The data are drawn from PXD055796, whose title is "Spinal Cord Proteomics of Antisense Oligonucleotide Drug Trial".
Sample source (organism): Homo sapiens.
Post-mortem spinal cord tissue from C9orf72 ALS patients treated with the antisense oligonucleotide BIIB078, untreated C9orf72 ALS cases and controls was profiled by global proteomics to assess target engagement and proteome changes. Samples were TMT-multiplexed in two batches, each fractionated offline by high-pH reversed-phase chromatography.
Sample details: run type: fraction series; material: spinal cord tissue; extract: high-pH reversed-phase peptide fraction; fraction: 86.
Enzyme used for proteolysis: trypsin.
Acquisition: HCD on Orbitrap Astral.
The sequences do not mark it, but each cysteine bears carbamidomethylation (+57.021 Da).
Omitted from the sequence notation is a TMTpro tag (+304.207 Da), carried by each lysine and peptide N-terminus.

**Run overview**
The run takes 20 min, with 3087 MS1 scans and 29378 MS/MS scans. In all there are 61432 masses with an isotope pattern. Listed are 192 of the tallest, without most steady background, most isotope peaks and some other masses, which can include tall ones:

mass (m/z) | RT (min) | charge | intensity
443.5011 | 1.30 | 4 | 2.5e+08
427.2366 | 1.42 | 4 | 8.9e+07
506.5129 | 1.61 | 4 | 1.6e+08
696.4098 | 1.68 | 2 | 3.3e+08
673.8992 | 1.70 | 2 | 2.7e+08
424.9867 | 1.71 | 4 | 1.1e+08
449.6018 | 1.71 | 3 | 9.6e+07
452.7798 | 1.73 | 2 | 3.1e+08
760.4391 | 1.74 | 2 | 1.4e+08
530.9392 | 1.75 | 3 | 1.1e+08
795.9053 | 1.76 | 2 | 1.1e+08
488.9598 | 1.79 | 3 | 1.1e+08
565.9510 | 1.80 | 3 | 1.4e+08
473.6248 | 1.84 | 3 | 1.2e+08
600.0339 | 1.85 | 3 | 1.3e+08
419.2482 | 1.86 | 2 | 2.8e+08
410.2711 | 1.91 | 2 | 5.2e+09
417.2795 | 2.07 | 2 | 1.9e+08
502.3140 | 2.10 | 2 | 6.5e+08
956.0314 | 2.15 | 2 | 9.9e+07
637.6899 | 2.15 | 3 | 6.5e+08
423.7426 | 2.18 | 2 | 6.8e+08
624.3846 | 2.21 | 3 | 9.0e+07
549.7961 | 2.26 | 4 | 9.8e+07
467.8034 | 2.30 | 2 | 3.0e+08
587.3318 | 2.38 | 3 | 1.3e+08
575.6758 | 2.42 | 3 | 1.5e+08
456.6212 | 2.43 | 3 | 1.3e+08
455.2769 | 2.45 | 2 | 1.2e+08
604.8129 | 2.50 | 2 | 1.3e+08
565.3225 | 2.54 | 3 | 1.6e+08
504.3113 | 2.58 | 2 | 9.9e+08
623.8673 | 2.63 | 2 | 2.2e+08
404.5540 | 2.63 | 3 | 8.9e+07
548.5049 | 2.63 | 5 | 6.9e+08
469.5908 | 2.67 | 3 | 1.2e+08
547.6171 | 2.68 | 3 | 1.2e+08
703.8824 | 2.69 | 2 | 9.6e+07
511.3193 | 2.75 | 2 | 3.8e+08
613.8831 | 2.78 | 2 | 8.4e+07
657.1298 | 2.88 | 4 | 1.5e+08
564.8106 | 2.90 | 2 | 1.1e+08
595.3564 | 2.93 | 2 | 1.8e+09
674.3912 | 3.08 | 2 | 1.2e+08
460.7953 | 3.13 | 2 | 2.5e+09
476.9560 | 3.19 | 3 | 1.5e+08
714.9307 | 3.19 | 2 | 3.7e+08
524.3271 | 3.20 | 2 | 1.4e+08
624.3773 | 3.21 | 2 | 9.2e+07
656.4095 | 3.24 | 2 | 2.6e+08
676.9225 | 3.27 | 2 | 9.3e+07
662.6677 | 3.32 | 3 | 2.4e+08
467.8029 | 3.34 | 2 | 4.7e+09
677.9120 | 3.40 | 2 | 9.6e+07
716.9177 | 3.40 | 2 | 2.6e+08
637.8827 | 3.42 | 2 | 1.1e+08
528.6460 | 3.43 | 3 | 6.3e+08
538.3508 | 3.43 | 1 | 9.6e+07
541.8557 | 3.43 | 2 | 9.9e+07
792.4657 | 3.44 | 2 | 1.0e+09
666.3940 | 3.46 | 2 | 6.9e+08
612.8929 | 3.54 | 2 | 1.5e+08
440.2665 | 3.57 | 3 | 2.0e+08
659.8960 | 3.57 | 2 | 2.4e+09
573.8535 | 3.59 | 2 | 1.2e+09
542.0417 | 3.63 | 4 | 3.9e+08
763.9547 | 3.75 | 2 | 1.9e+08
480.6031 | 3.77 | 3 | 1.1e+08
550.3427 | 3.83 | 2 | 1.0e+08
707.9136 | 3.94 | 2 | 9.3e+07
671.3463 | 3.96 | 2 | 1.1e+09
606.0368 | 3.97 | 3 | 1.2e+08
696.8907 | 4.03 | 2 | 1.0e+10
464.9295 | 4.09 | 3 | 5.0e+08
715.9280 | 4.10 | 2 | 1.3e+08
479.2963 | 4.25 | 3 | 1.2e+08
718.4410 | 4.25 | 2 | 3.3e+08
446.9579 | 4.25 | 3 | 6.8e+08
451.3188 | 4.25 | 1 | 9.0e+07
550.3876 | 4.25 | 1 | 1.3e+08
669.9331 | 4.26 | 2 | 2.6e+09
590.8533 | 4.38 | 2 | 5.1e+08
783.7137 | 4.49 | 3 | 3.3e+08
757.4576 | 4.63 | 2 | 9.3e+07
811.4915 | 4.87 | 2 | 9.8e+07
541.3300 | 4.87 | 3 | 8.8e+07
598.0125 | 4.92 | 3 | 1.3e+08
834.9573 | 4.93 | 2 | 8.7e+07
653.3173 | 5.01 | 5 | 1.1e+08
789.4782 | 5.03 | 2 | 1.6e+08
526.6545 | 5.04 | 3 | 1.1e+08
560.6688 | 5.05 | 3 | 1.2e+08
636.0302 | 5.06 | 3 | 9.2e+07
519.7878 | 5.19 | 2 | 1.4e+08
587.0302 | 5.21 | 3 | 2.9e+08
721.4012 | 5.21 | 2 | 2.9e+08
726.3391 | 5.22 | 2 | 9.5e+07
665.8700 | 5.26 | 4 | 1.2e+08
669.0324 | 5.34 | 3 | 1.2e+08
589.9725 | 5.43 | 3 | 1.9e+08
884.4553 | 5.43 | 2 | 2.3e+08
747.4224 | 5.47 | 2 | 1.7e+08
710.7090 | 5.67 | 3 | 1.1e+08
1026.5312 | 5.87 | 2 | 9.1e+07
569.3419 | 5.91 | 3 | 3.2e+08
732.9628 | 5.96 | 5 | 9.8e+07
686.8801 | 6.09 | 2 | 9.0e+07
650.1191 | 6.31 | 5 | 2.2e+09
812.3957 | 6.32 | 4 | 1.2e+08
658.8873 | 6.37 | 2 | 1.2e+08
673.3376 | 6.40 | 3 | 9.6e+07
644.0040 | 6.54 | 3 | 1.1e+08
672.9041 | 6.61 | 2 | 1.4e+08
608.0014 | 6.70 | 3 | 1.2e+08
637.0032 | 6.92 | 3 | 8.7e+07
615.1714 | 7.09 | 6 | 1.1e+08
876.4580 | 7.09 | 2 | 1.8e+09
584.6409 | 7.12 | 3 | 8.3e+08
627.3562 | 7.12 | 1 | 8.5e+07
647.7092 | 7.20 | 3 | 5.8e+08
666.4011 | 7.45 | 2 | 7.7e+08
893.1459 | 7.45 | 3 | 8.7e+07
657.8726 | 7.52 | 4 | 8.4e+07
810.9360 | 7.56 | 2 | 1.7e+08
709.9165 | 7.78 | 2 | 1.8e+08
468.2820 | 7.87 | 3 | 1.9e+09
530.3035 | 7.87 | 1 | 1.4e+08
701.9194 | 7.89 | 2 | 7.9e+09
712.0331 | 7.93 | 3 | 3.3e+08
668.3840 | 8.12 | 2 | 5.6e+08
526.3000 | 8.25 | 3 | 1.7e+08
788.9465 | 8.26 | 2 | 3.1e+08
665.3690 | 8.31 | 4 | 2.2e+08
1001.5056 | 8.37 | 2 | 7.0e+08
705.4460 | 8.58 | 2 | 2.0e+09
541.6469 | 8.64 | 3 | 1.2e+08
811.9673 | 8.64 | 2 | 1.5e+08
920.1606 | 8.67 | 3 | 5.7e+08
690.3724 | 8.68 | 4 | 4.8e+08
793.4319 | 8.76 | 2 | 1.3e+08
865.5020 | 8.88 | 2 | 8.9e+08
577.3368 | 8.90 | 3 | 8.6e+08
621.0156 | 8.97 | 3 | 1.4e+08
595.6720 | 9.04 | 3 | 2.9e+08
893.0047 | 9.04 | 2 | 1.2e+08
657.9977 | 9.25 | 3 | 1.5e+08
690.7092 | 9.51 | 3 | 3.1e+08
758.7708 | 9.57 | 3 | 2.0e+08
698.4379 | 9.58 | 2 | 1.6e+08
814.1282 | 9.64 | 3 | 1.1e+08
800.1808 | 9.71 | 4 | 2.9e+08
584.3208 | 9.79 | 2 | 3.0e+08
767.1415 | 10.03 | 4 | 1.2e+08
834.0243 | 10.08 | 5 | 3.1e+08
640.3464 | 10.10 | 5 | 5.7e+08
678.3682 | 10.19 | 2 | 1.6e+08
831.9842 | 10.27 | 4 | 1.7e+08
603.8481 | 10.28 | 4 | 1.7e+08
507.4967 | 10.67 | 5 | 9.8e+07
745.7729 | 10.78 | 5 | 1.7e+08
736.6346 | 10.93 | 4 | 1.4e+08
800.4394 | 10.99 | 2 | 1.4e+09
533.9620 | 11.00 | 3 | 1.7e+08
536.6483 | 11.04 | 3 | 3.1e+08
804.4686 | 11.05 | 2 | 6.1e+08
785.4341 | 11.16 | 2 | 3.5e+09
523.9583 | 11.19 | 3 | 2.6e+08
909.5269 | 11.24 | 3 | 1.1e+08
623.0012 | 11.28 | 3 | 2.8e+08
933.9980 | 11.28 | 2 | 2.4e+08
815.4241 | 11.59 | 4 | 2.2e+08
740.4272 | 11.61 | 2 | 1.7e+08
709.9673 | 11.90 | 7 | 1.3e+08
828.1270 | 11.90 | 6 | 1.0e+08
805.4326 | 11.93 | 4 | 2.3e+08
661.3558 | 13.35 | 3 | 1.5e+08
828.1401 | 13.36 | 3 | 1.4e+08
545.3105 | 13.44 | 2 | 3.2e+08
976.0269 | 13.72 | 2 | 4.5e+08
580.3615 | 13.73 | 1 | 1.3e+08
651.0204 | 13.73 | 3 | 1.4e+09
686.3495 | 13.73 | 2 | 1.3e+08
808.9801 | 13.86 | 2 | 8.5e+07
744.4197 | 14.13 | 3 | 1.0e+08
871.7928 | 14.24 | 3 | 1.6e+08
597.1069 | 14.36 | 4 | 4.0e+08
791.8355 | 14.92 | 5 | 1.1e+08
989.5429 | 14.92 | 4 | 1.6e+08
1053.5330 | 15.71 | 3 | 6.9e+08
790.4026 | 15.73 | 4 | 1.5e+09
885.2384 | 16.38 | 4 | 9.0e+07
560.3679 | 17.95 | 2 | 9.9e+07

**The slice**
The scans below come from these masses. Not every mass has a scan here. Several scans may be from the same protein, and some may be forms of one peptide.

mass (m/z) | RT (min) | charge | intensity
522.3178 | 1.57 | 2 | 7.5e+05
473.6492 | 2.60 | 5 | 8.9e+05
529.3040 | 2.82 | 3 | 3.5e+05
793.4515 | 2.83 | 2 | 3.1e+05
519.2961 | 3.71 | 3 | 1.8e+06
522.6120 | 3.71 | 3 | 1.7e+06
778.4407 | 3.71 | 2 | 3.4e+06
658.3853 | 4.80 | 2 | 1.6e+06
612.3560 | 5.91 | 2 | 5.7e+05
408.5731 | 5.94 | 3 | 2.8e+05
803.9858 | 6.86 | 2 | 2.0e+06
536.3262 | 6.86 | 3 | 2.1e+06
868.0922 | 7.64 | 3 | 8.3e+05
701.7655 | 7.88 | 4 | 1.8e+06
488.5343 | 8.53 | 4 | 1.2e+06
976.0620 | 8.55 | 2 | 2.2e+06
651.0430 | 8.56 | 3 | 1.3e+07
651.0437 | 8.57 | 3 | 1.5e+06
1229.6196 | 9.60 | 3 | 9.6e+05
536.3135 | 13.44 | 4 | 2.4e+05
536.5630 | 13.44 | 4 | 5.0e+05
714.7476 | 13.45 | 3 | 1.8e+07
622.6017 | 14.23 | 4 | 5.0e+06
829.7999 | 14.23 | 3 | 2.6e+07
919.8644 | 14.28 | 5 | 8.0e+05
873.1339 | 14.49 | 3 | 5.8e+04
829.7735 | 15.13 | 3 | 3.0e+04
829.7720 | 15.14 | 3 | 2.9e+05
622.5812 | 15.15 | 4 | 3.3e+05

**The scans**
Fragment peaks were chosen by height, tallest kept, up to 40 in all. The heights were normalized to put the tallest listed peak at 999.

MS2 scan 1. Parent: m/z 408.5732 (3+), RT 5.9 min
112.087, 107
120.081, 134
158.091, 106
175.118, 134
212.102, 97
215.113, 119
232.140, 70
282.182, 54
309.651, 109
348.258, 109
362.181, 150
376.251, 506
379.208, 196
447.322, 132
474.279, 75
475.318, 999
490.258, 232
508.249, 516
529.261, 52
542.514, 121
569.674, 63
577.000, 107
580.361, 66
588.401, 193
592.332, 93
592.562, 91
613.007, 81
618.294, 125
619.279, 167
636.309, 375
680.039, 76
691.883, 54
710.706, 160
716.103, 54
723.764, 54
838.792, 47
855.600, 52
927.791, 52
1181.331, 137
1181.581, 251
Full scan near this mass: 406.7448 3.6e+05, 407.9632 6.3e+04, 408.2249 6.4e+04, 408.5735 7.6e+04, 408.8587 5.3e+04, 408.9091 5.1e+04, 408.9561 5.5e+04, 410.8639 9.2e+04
Leading candidate: AVLQEFGR (prob. 0.99)
From: Dehydrogenase/reductase SDR family member 7 (DHRS7, Q9Y394)
Ions assigned:
112.09,imm R-NH3
120.08,imm F
158.09,y1-NH3
175.12,y1
215.11,y2-NH3
232.14,y2
309.65,y5-H2O++
348.26,a1
362.18,y3-NH3
376.25,b1
379.21,y3
447.32,a2
475.32,b2
508.25,y4
588.40,b3
618.29,y5-H2O
619.28,y5-NH3
636.31,y5

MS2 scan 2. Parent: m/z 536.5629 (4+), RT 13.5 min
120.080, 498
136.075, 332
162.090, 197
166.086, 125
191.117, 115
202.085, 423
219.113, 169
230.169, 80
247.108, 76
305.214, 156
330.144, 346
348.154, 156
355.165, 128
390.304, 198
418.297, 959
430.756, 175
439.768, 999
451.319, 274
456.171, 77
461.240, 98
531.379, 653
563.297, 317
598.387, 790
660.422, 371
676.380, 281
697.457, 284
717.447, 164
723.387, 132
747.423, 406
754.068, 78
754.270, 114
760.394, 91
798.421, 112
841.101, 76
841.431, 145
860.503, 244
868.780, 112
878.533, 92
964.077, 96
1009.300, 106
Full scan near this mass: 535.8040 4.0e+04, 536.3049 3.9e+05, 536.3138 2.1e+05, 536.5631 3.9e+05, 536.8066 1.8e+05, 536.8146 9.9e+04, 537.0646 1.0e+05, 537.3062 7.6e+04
Leading candidate: EELALLDGSNVVFK at M+1 (prob. 0.99)
From: Prefoldin subunit 6 (PFDN6, O15212)
Ions assigned:
120.08,imm F
305.21,intact tag
451.32,y1
563.30,b2
598.39,y2
676.38,b3
697.46,y3
747.42,b4
860.50,b5

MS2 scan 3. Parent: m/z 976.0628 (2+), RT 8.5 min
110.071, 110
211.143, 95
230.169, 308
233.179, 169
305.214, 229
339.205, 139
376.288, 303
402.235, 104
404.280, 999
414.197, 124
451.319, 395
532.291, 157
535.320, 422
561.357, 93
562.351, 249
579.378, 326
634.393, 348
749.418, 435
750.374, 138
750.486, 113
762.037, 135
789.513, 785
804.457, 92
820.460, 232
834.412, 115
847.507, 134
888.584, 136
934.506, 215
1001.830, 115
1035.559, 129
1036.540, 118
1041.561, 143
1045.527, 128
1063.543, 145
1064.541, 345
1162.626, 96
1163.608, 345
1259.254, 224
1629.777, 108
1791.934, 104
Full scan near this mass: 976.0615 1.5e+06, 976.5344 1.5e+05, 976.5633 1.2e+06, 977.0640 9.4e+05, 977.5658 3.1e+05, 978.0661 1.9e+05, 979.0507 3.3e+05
Leading candidate: VMVDANEVPIQK (prob. 0.99)
From: Glycine amidinotransferase, mitochondrial (GATM, P50440)
Ions assigned:
211.14,int PI
305.21,intact tag
339.21,int PIQ
376.29,a1
404.28,b1
414.20,int ANEV
451.32,y1
535.32,b2
562.35,y2-NH3
579.38,y2
634.39,b3
749.42,b4
789.51,y4
820.46,b5
888.58,y5
934.51,b6
1045.53,b7-H2O
1063.54,b7
1162.63,b8

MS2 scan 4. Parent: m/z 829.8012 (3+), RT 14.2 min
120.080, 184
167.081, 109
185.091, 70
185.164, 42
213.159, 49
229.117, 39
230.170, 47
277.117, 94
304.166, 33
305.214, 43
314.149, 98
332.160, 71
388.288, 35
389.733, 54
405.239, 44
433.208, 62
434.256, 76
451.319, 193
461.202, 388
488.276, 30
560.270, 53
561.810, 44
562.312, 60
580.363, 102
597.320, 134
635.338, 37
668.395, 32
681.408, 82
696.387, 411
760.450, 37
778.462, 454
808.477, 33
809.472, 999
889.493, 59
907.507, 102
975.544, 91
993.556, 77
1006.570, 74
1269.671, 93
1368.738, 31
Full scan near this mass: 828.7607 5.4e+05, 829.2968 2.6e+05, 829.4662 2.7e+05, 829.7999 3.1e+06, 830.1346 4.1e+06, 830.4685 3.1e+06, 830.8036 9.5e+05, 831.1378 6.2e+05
Leading candidate: EYVLPSFEVIVEPTEK (prob. 0.99)
From: Complement C3 (C3, P01024)
Ions assigned:
120.08,imm F
167.08,int PS-H2O
185.09,int PS
185.16,int VL-CO
213.16,int VL
229.12,int EV
277.12,int FE
305.21,intact tag
314.15,int PSF-H2O
332.16,int PSF
389.73,y4++
434.26,b1
451.32,y1
461.20,int PSFE
560.27,int PSFEV
580.36,y2
597.32,b2
668.40,a3
681.41,y3
696.39,b3
760.45,y4-H2O
778.46,y4
809.47,b4
889.49,y5-H2O
907.51,y5
975.54,b6-H2O
993.56,b6
1006.57,y6
1269.67,b8
1368.74,b9

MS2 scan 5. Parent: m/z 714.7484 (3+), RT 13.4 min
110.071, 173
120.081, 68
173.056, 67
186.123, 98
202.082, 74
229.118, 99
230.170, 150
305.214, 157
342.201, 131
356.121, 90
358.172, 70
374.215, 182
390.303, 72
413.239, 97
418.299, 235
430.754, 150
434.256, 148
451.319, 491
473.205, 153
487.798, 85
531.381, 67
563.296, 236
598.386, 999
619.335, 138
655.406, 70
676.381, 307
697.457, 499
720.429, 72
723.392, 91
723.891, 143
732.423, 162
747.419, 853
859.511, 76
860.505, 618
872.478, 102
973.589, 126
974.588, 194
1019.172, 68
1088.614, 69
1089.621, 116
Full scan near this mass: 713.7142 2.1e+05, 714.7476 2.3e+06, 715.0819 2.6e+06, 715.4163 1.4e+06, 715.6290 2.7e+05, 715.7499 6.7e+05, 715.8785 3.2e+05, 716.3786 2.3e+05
Leading candidate: EELALLDGSNVVFK (prob. 0.99)
From: Prefoldin subunit 6 (PFDN6, O15212)
Ions assigned:
120.08,imm F
173.06,int DG
202.08,int SN
229.12,int LD
305.21,intact tag
342.20,int LLD
358.17,int GSNV
413.24,int ALLD
434.26,b1
451.32,y1
563.30,b2
598.39,y2
676.38,b3
697.46,y3
747.42,b4
860.51,b5
973.59,b6
1088.61,b7

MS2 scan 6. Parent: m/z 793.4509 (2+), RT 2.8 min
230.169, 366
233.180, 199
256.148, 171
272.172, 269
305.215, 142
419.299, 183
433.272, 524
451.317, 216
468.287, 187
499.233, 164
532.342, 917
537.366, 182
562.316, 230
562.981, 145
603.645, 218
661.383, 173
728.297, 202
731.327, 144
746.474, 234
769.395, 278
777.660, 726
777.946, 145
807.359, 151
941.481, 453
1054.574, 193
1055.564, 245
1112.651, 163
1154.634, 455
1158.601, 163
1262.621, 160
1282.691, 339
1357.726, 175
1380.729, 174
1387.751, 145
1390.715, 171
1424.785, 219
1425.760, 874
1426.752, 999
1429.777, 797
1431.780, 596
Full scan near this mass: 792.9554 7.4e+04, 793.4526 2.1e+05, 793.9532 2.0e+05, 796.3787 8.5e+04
Leading candidate: QVLTAPGSAGQPR (prob. 0.99)
From: Kelch domain-containing protein 4 (KLHDC4, Q8TBB5)
Ions assigned:
272.17,y2
305.22,intact tag
433.27,b1
532.34,b2
746.47,b4
769.40,y8
941.48,y10
1054.57,y11

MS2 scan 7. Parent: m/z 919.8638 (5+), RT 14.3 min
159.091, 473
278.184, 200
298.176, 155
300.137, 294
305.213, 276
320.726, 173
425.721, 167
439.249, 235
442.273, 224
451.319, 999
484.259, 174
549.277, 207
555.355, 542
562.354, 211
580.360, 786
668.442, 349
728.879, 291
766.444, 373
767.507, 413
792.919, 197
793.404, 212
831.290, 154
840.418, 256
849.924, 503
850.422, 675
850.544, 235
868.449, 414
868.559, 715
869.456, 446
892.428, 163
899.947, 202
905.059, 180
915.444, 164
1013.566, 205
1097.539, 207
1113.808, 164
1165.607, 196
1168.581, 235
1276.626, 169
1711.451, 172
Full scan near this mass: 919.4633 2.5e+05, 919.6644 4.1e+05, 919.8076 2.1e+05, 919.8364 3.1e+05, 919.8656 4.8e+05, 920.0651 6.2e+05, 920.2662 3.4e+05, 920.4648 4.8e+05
Leading candidate: HLIVTPSGCGEQN[Deamidated]MIGMTPTVIAVHYLDETEQWEK at M+2 (prob. 0.75); else HLIVTPSGCGEQ[Deamidated]NMIGMTPTVIAVHYLDETEQWEK at M+2 (prob. 0.10)
From: Complement C3 (C3, P01024)
Ions assigned (best match):
159.09,imm W
278.18,b2++
298.18,int VTP
305.21,intact tag
442.27,b1
451.32,y1
555.36,b2
562.35,y2-H2O
580.36,y2
668.44,b3
766.44,y3
767.51,b4
849.92,b13++
850.42,b13++ isotope
850.54,b5-H2O
868.56,b5
915.44,b14++
1276.63,b32+++

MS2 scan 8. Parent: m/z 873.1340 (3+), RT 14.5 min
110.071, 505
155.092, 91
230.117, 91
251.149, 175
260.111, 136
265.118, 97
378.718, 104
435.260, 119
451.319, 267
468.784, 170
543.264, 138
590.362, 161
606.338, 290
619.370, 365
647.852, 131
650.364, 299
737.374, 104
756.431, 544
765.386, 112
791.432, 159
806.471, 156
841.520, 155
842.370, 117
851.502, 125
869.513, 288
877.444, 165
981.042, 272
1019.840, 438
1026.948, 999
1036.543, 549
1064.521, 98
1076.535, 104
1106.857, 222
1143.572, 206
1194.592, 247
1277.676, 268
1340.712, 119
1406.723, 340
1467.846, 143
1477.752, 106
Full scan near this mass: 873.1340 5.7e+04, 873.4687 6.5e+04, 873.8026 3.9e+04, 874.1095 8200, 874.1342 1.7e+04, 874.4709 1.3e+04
Leading candidate: QSVHIVENEIQASIDQIFSR (prob. 0.90)
From: Golgi SNAP receptor complex member 2 (GOSR2, O14653)
Ions assigned:
110.07,imm H
251.15,int HI
378.72,b4++
435.26,b5++
606.34,b8++
619.37,b3
650.36,y5
756.43,b4
765.39,y6
791.43,b11++
841.52,a5
851.50,b5-H2O
869.51,b5
1036.54,y9
1277.68,y11
1340.71,b9
1406.72,y12

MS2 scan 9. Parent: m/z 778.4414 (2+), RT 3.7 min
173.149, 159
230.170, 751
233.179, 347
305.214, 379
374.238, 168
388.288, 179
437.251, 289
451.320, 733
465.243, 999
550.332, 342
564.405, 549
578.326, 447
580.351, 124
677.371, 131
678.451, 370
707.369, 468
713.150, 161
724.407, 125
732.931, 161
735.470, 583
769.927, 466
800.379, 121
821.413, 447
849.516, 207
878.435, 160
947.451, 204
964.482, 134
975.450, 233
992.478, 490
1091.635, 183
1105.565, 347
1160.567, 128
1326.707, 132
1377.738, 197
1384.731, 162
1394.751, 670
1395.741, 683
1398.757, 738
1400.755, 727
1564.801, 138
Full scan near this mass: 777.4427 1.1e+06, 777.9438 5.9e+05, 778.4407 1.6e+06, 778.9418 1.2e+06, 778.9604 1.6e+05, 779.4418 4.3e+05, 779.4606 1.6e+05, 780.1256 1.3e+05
Leading candidate: CLENGNLK (prob. 0.99)
From: Dehydrogenase/reductase SDR family member 7 (DHRS7, Q9Y394)
Ions assigned:
305.21,intact tag
437.25,a1
451.32,y1
465.24,b1
550.33,a2
564.41,y2
578.33,b2
678.45,y3
707.37,b3
735.47,y4
769.93,parent-NH3++
821.41,b4
849.52,y5
878.44,b5
964.48,a6
975.45,b6-NH3
992.48,b6
1091.64,y7
1105.57,b7

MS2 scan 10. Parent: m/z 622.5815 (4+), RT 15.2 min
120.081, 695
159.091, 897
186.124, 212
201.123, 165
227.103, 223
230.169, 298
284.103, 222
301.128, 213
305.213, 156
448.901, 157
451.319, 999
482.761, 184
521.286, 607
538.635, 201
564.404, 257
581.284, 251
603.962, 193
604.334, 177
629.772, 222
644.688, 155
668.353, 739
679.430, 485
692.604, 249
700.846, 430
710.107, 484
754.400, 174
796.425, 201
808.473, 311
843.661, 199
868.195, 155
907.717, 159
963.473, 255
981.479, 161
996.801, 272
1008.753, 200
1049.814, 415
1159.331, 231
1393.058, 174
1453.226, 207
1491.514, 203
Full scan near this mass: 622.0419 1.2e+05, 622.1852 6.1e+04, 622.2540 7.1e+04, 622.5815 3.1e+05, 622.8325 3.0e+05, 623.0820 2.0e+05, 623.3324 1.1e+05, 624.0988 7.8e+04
Leading candidate: SEFPESWLWNVEDLK (prob. 0.99)
From: Complement C3 (C3, P01024)
Ions assigned:
120.08,imm F
159.09,imm W
227.10,int PE
301.13,int WN
305.21,intact tag
451.32,y1
521.29,b2
564.40,y2
604.33,y7++
668.35,b3
679.43,y3
808.47,y4
963.47,b6-H2O
981.48,b6

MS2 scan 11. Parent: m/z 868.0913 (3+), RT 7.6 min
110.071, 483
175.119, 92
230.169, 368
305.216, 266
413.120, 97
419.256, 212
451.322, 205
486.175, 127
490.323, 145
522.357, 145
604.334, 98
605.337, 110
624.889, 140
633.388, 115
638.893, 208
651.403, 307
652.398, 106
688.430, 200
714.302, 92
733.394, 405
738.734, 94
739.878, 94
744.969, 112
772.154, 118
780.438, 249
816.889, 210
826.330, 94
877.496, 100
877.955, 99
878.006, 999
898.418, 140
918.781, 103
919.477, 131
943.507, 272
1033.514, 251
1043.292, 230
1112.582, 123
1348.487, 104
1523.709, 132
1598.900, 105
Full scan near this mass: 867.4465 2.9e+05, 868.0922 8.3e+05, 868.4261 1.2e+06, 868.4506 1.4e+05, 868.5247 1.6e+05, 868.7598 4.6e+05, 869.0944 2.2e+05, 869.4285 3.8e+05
Leading candidate: NWQWGGLTCDHYEEAK (prob. 0.99)
From: Scavenger receptor cysteine-rich type 1 protein M130 (CD163, Q86VB7)
Ions assigned:
110.07,imm H
305.22,intact tag
419.26,b1
451.32,y1
522.36,y2
605.34,b2
633.39,y3-H2O
651.40,y3
733.39,b3
780.44,y4
919.48,b4
943.51,y5
1033.51,b6

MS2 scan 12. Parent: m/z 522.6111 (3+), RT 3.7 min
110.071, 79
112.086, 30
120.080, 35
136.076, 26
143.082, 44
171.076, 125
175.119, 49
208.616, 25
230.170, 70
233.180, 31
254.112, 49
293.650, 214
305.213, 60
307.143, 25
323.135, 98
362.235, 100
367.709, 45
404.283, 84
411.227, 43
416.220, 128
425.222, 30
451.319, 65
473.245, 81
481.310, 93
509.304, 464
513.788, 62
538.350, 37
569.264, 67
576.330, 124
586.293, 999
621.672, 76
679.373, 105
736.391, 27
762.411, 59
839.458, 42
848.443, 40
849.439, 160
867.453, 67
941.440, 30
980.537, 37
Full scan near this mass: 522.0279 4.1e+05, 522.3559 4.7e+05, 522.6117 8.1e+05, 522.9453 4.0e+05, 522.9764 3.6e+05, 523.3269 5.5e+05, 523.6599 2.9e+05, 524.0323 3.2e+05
Leading candidate: GFP[Oxidation]GTSLP[Oxidation]GPSGR (prob. 0.75); else another sequence or form (prob. 0.25)
From: Collagen alpha-1(IV) chain (COL4A1, P02462), if the peptide is right
Ions assigned:
112.09,imm R-NH3
120.08,imm F
143.08,int P[Oxidation]G-CO
171.08,int P[Oxidation]G
175.12,y1
208.62,y4++
293.65,y6++
305.21,intact tag
362.24,b1
416.22,y4
473.25,y5
481.31,a2
509.30,b2
569.26,y6-NH3
586.29,y6
679.37,b4
762.41,b5-H2O
839.46,a6
849.44,b6-H2O
867.45,b6
980.54,b7

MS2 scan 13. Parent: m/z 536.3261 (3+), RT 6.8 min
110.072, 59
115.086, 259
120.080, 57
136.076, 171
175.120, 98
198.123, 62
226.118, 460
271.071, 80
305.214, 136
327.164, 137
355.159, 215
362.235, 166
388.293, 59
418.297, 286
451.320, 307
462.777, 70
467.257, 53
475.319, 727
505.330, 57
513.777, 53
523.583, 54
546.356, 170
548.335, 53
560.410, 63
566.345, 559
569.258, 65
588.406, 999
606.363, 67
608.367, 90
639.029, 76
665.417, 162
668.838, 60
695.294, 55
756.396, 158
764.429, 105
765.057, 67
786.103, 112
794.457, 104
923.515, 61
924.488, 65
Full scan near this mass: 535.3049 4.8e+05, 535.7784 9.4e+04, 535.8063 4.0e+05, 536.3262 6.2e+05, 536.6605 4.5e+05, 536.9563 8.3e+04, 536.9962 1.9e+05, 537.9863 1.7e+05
Leading candidate: GILPQEVDK (prob. 0.99)
From: ABC-type organic anion transporter ABCA8 (ABCA8, O94911)
Ions assigned:
198.12,int PQ-CO
226.12,int PQ
305.21,intact tag
355.16,int PQE
362.24,b1
451.32,y1
475.32,b2
548.34,y2-H2O
560.41,a3
566.35,y2
569.26,int PQEVD
588.41,b3
665.42,y3
794.46,y4

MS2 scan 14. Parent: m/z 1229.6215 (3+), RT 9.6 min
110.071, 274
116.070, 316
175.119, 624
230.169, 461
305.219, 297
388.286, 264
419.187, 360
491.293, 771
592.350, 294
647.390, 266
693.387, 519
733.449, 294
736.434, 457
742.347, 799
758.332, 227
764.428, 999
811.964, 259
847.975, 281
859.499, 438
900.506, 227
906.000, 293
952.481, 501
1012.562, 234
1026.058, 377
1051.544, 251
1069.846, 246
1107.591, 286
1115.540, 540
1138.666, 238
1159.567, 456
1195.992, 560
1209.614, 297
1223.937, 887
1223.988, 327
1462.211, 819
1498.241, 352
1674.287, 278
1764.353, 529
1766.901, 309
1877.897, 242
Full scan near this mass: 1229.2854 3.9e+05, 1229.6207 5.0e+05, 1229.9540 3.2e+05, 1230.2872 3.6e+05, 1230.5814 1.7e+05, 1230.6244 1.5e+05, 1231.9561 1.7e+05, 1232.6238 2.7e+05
Leading candidate: WTTAPKPTMADELYNQDYPIHSVEDR at M+1 (prob. 0.98)
From: Glycine amidinotransferase, mitochondrial (GATM, P50440)
Ions assigned:
110.07,imm H
175.12,y1
419.19,y3
491.29,b1
647.39,b6++
693.39,b3
736.43,a4
742.35,y6
764.43,b4
811.96,b9++
859.50,int PKPTM
952.48,y8
1026.06,b13++
1107.59,b14++
1115.54,y9

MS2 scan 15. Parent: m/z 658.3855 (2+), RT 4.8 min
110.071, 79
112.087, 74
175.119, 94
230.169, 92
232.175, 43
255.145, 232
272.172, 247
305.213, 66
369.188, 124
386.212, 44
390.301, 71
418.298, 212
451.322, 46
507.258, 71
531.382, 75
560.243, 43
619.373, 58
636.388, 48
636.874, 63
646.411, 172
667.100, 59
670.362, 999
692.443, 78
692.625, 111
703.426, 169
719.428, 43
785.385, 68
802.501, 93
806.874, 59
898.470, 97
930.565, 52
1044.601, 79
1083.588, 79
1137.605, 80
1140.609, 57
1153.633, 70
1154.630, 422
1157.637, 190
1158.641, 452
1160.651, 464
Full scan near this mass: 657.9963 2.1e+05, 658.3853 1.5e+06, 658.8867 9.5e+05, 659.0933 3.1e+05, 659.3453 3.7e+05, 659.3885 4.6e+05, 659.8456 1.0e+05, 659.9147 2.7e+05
Leading candidate: LLDGVQNPR (prob. 0.99)
From: Complement C3 (C3, P01024)
Ions assigned:
112.09,imm R-NH3
175.12,y1
255.15,y2-NH3
272.17,y2
305.21,intact tag
369.19,y3-NH3
386.21,y3
390.30,a1
418.30,b1
531.38,b2
646.41,b3
670.36,y6
703.43,b4
785.39,y7
802.50,b5
898.47,y8
930.57,b6
1044.60,b7

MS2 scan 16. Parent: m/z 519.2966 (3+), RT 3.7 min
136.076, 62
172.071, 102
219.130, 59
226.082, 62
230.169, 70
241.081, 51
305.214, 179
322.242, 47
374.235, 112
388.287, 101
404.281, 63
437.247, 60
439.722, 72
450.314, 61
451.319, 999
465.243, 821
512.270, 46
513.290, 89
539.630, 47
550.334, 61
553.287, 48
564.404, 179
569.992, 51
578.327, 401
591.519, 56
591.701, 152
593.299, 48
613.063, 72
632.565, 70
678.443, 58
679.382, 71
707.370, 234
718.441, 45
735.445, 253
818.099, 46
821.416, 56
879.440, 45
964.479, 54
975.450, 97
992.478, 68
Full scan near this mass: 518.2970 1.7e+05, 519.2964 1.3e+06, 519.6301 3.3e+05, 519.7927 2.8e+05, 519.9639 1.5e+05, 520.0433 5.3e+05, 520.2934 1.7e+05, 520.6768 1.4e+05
The same neutral mass as scan 9, at another charge and at about the same time. Shared peaks include scan 9's b1, b2, b3, b4, b6, y1, y2 and y3.
Leading candidate: CLENGNLK (prob. 0.99)
From: Dehydrogenase/reductase SDR family member 7 (DHRS7, Q9Y394)
Ions assigned:
172.07,int NG
305.21,intact tag
437.25,a1
451.32,y1
465.24,b1
513.29,parent-H2O+++
550.33,a2
564.40,y2
578.33,b2
678.44,y3
679.38,a3
707.37,b3
718.44,y4-NH3
821.42,b4
964.48,a6
975.45,b6-NH3
992.48,b6

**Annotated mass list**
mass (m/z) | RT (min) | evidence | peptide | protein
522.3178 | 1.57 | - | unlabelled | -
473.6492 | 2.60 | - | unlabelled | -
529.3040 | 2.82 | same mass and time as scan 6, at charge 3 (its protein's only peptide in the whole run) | QVLTAPGSAGQPR | KLHDC4 (rests on one peptide)
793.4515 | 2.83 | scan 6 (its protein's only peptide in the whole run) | QVLTAPGSAGQPR | KLHDC4 (rests on one peptide)
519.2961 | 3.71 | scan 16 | CLENGNLK | DHRS7
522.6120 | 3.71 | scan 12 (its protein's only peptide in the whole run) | GFP[Oxidation]GTSLP[Oxidation]GPSGR (uncertain) | COL4A1, if the peptide is right (rests on one peptide)
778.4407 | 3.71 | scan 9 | CLENGNLK | DHRS7
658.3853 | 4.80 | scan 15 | LLDGVQNPR | C3
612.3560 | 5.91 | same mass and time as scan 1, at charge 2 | AVLQEFGR | DHRS7
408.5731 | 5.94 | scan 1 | AVLQEFGR | DHRS7
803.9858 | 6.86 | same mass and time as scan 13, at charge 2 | GILPQEVDK | ABCA8
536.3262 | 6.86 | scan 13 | GILPQEVDK | ABCA8
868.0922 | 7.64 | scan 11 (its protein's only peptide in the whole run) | NWQWGGLTCDHYEEAK | CD163 (rests on one peptide)
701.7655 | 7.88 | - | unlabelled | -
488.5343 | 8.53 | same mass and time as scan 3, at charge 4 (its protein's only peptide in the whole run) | VMVDANEVPIQK | GATM (rests on one peptide)
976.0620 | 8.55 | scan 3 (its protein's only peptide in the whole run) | VMVDANEVPIQK | GATM (rests on one peptide)
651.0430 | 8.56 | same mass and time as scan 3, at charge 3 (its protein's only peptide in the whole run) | VMVDANEVPIQK | GATM (rests on one peptide)
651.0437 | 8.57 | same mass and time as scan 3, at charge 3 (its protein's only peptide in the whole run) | VMVDANEVPIQK | GATM (rests on one peptide)
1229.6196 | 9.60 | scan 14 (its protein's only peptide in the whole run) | WTTAPKPTMADELYNQDYPIHSVEDR at M+1 | GATM (rests on one peptide)
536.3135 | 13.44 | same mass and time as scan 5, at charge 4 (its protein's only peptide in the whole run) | EELALLDGSNVVFK | PFDN6 (rests on one peptide)
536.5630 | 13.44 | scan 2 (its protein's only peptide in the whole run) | EELALLDGSNVVFK at M+1 | PFDN6 (rests on one peptide)
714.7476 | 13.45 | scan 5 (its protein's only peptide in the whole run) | EELALLDGSNVVFK | PFDN6 (rests on one peptide)
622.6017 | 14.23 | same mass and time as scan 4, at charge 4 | EYVLPSFEVIVEPTEK | C3
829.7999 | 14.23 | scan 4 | EYVLPSFEVIVEPTEK | C3
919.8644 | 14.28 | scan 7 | HLIVTPSGCGEQN[Deamidated]MIGMTPTVIAVHYLDETEQWEK at M+2 (uncertain) | C3
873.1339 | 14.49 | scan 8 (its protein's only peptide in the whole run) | QSVHIVENEIQASIDQIFSR | GOSR2 (rests on one peptide)
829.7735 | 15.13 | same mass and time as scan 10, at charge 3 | SEFPESWLWNVEDLK | C3
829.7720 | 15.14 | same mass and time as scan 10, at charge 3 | SEFPESWLWNVEDLK | C3
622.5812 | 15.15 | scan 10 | SEFPESWLWNVEDLK | C3

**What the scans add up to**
- Scans 1, 9 and 16: 2 peptides of Dehydrogenase/reductase SDR family member 7 (DHRS7, Q9Y394). These scans cover residues 94-101 and 124-131 of its 339 residues.
- Scans 3 and 14: 2 peptides of Glycine amidinotransferase, mitochondrial (GATM, P50440). These scans cover residues 210-235 and 370-381 of its 423 residues.
- Scans 4, 7, 10 and 15: 4 peptides of Complement C3 (C3, P01024). These scans cover residues 226-241, 307-315, 765-779 and 1002-1036 of its 1663 residues.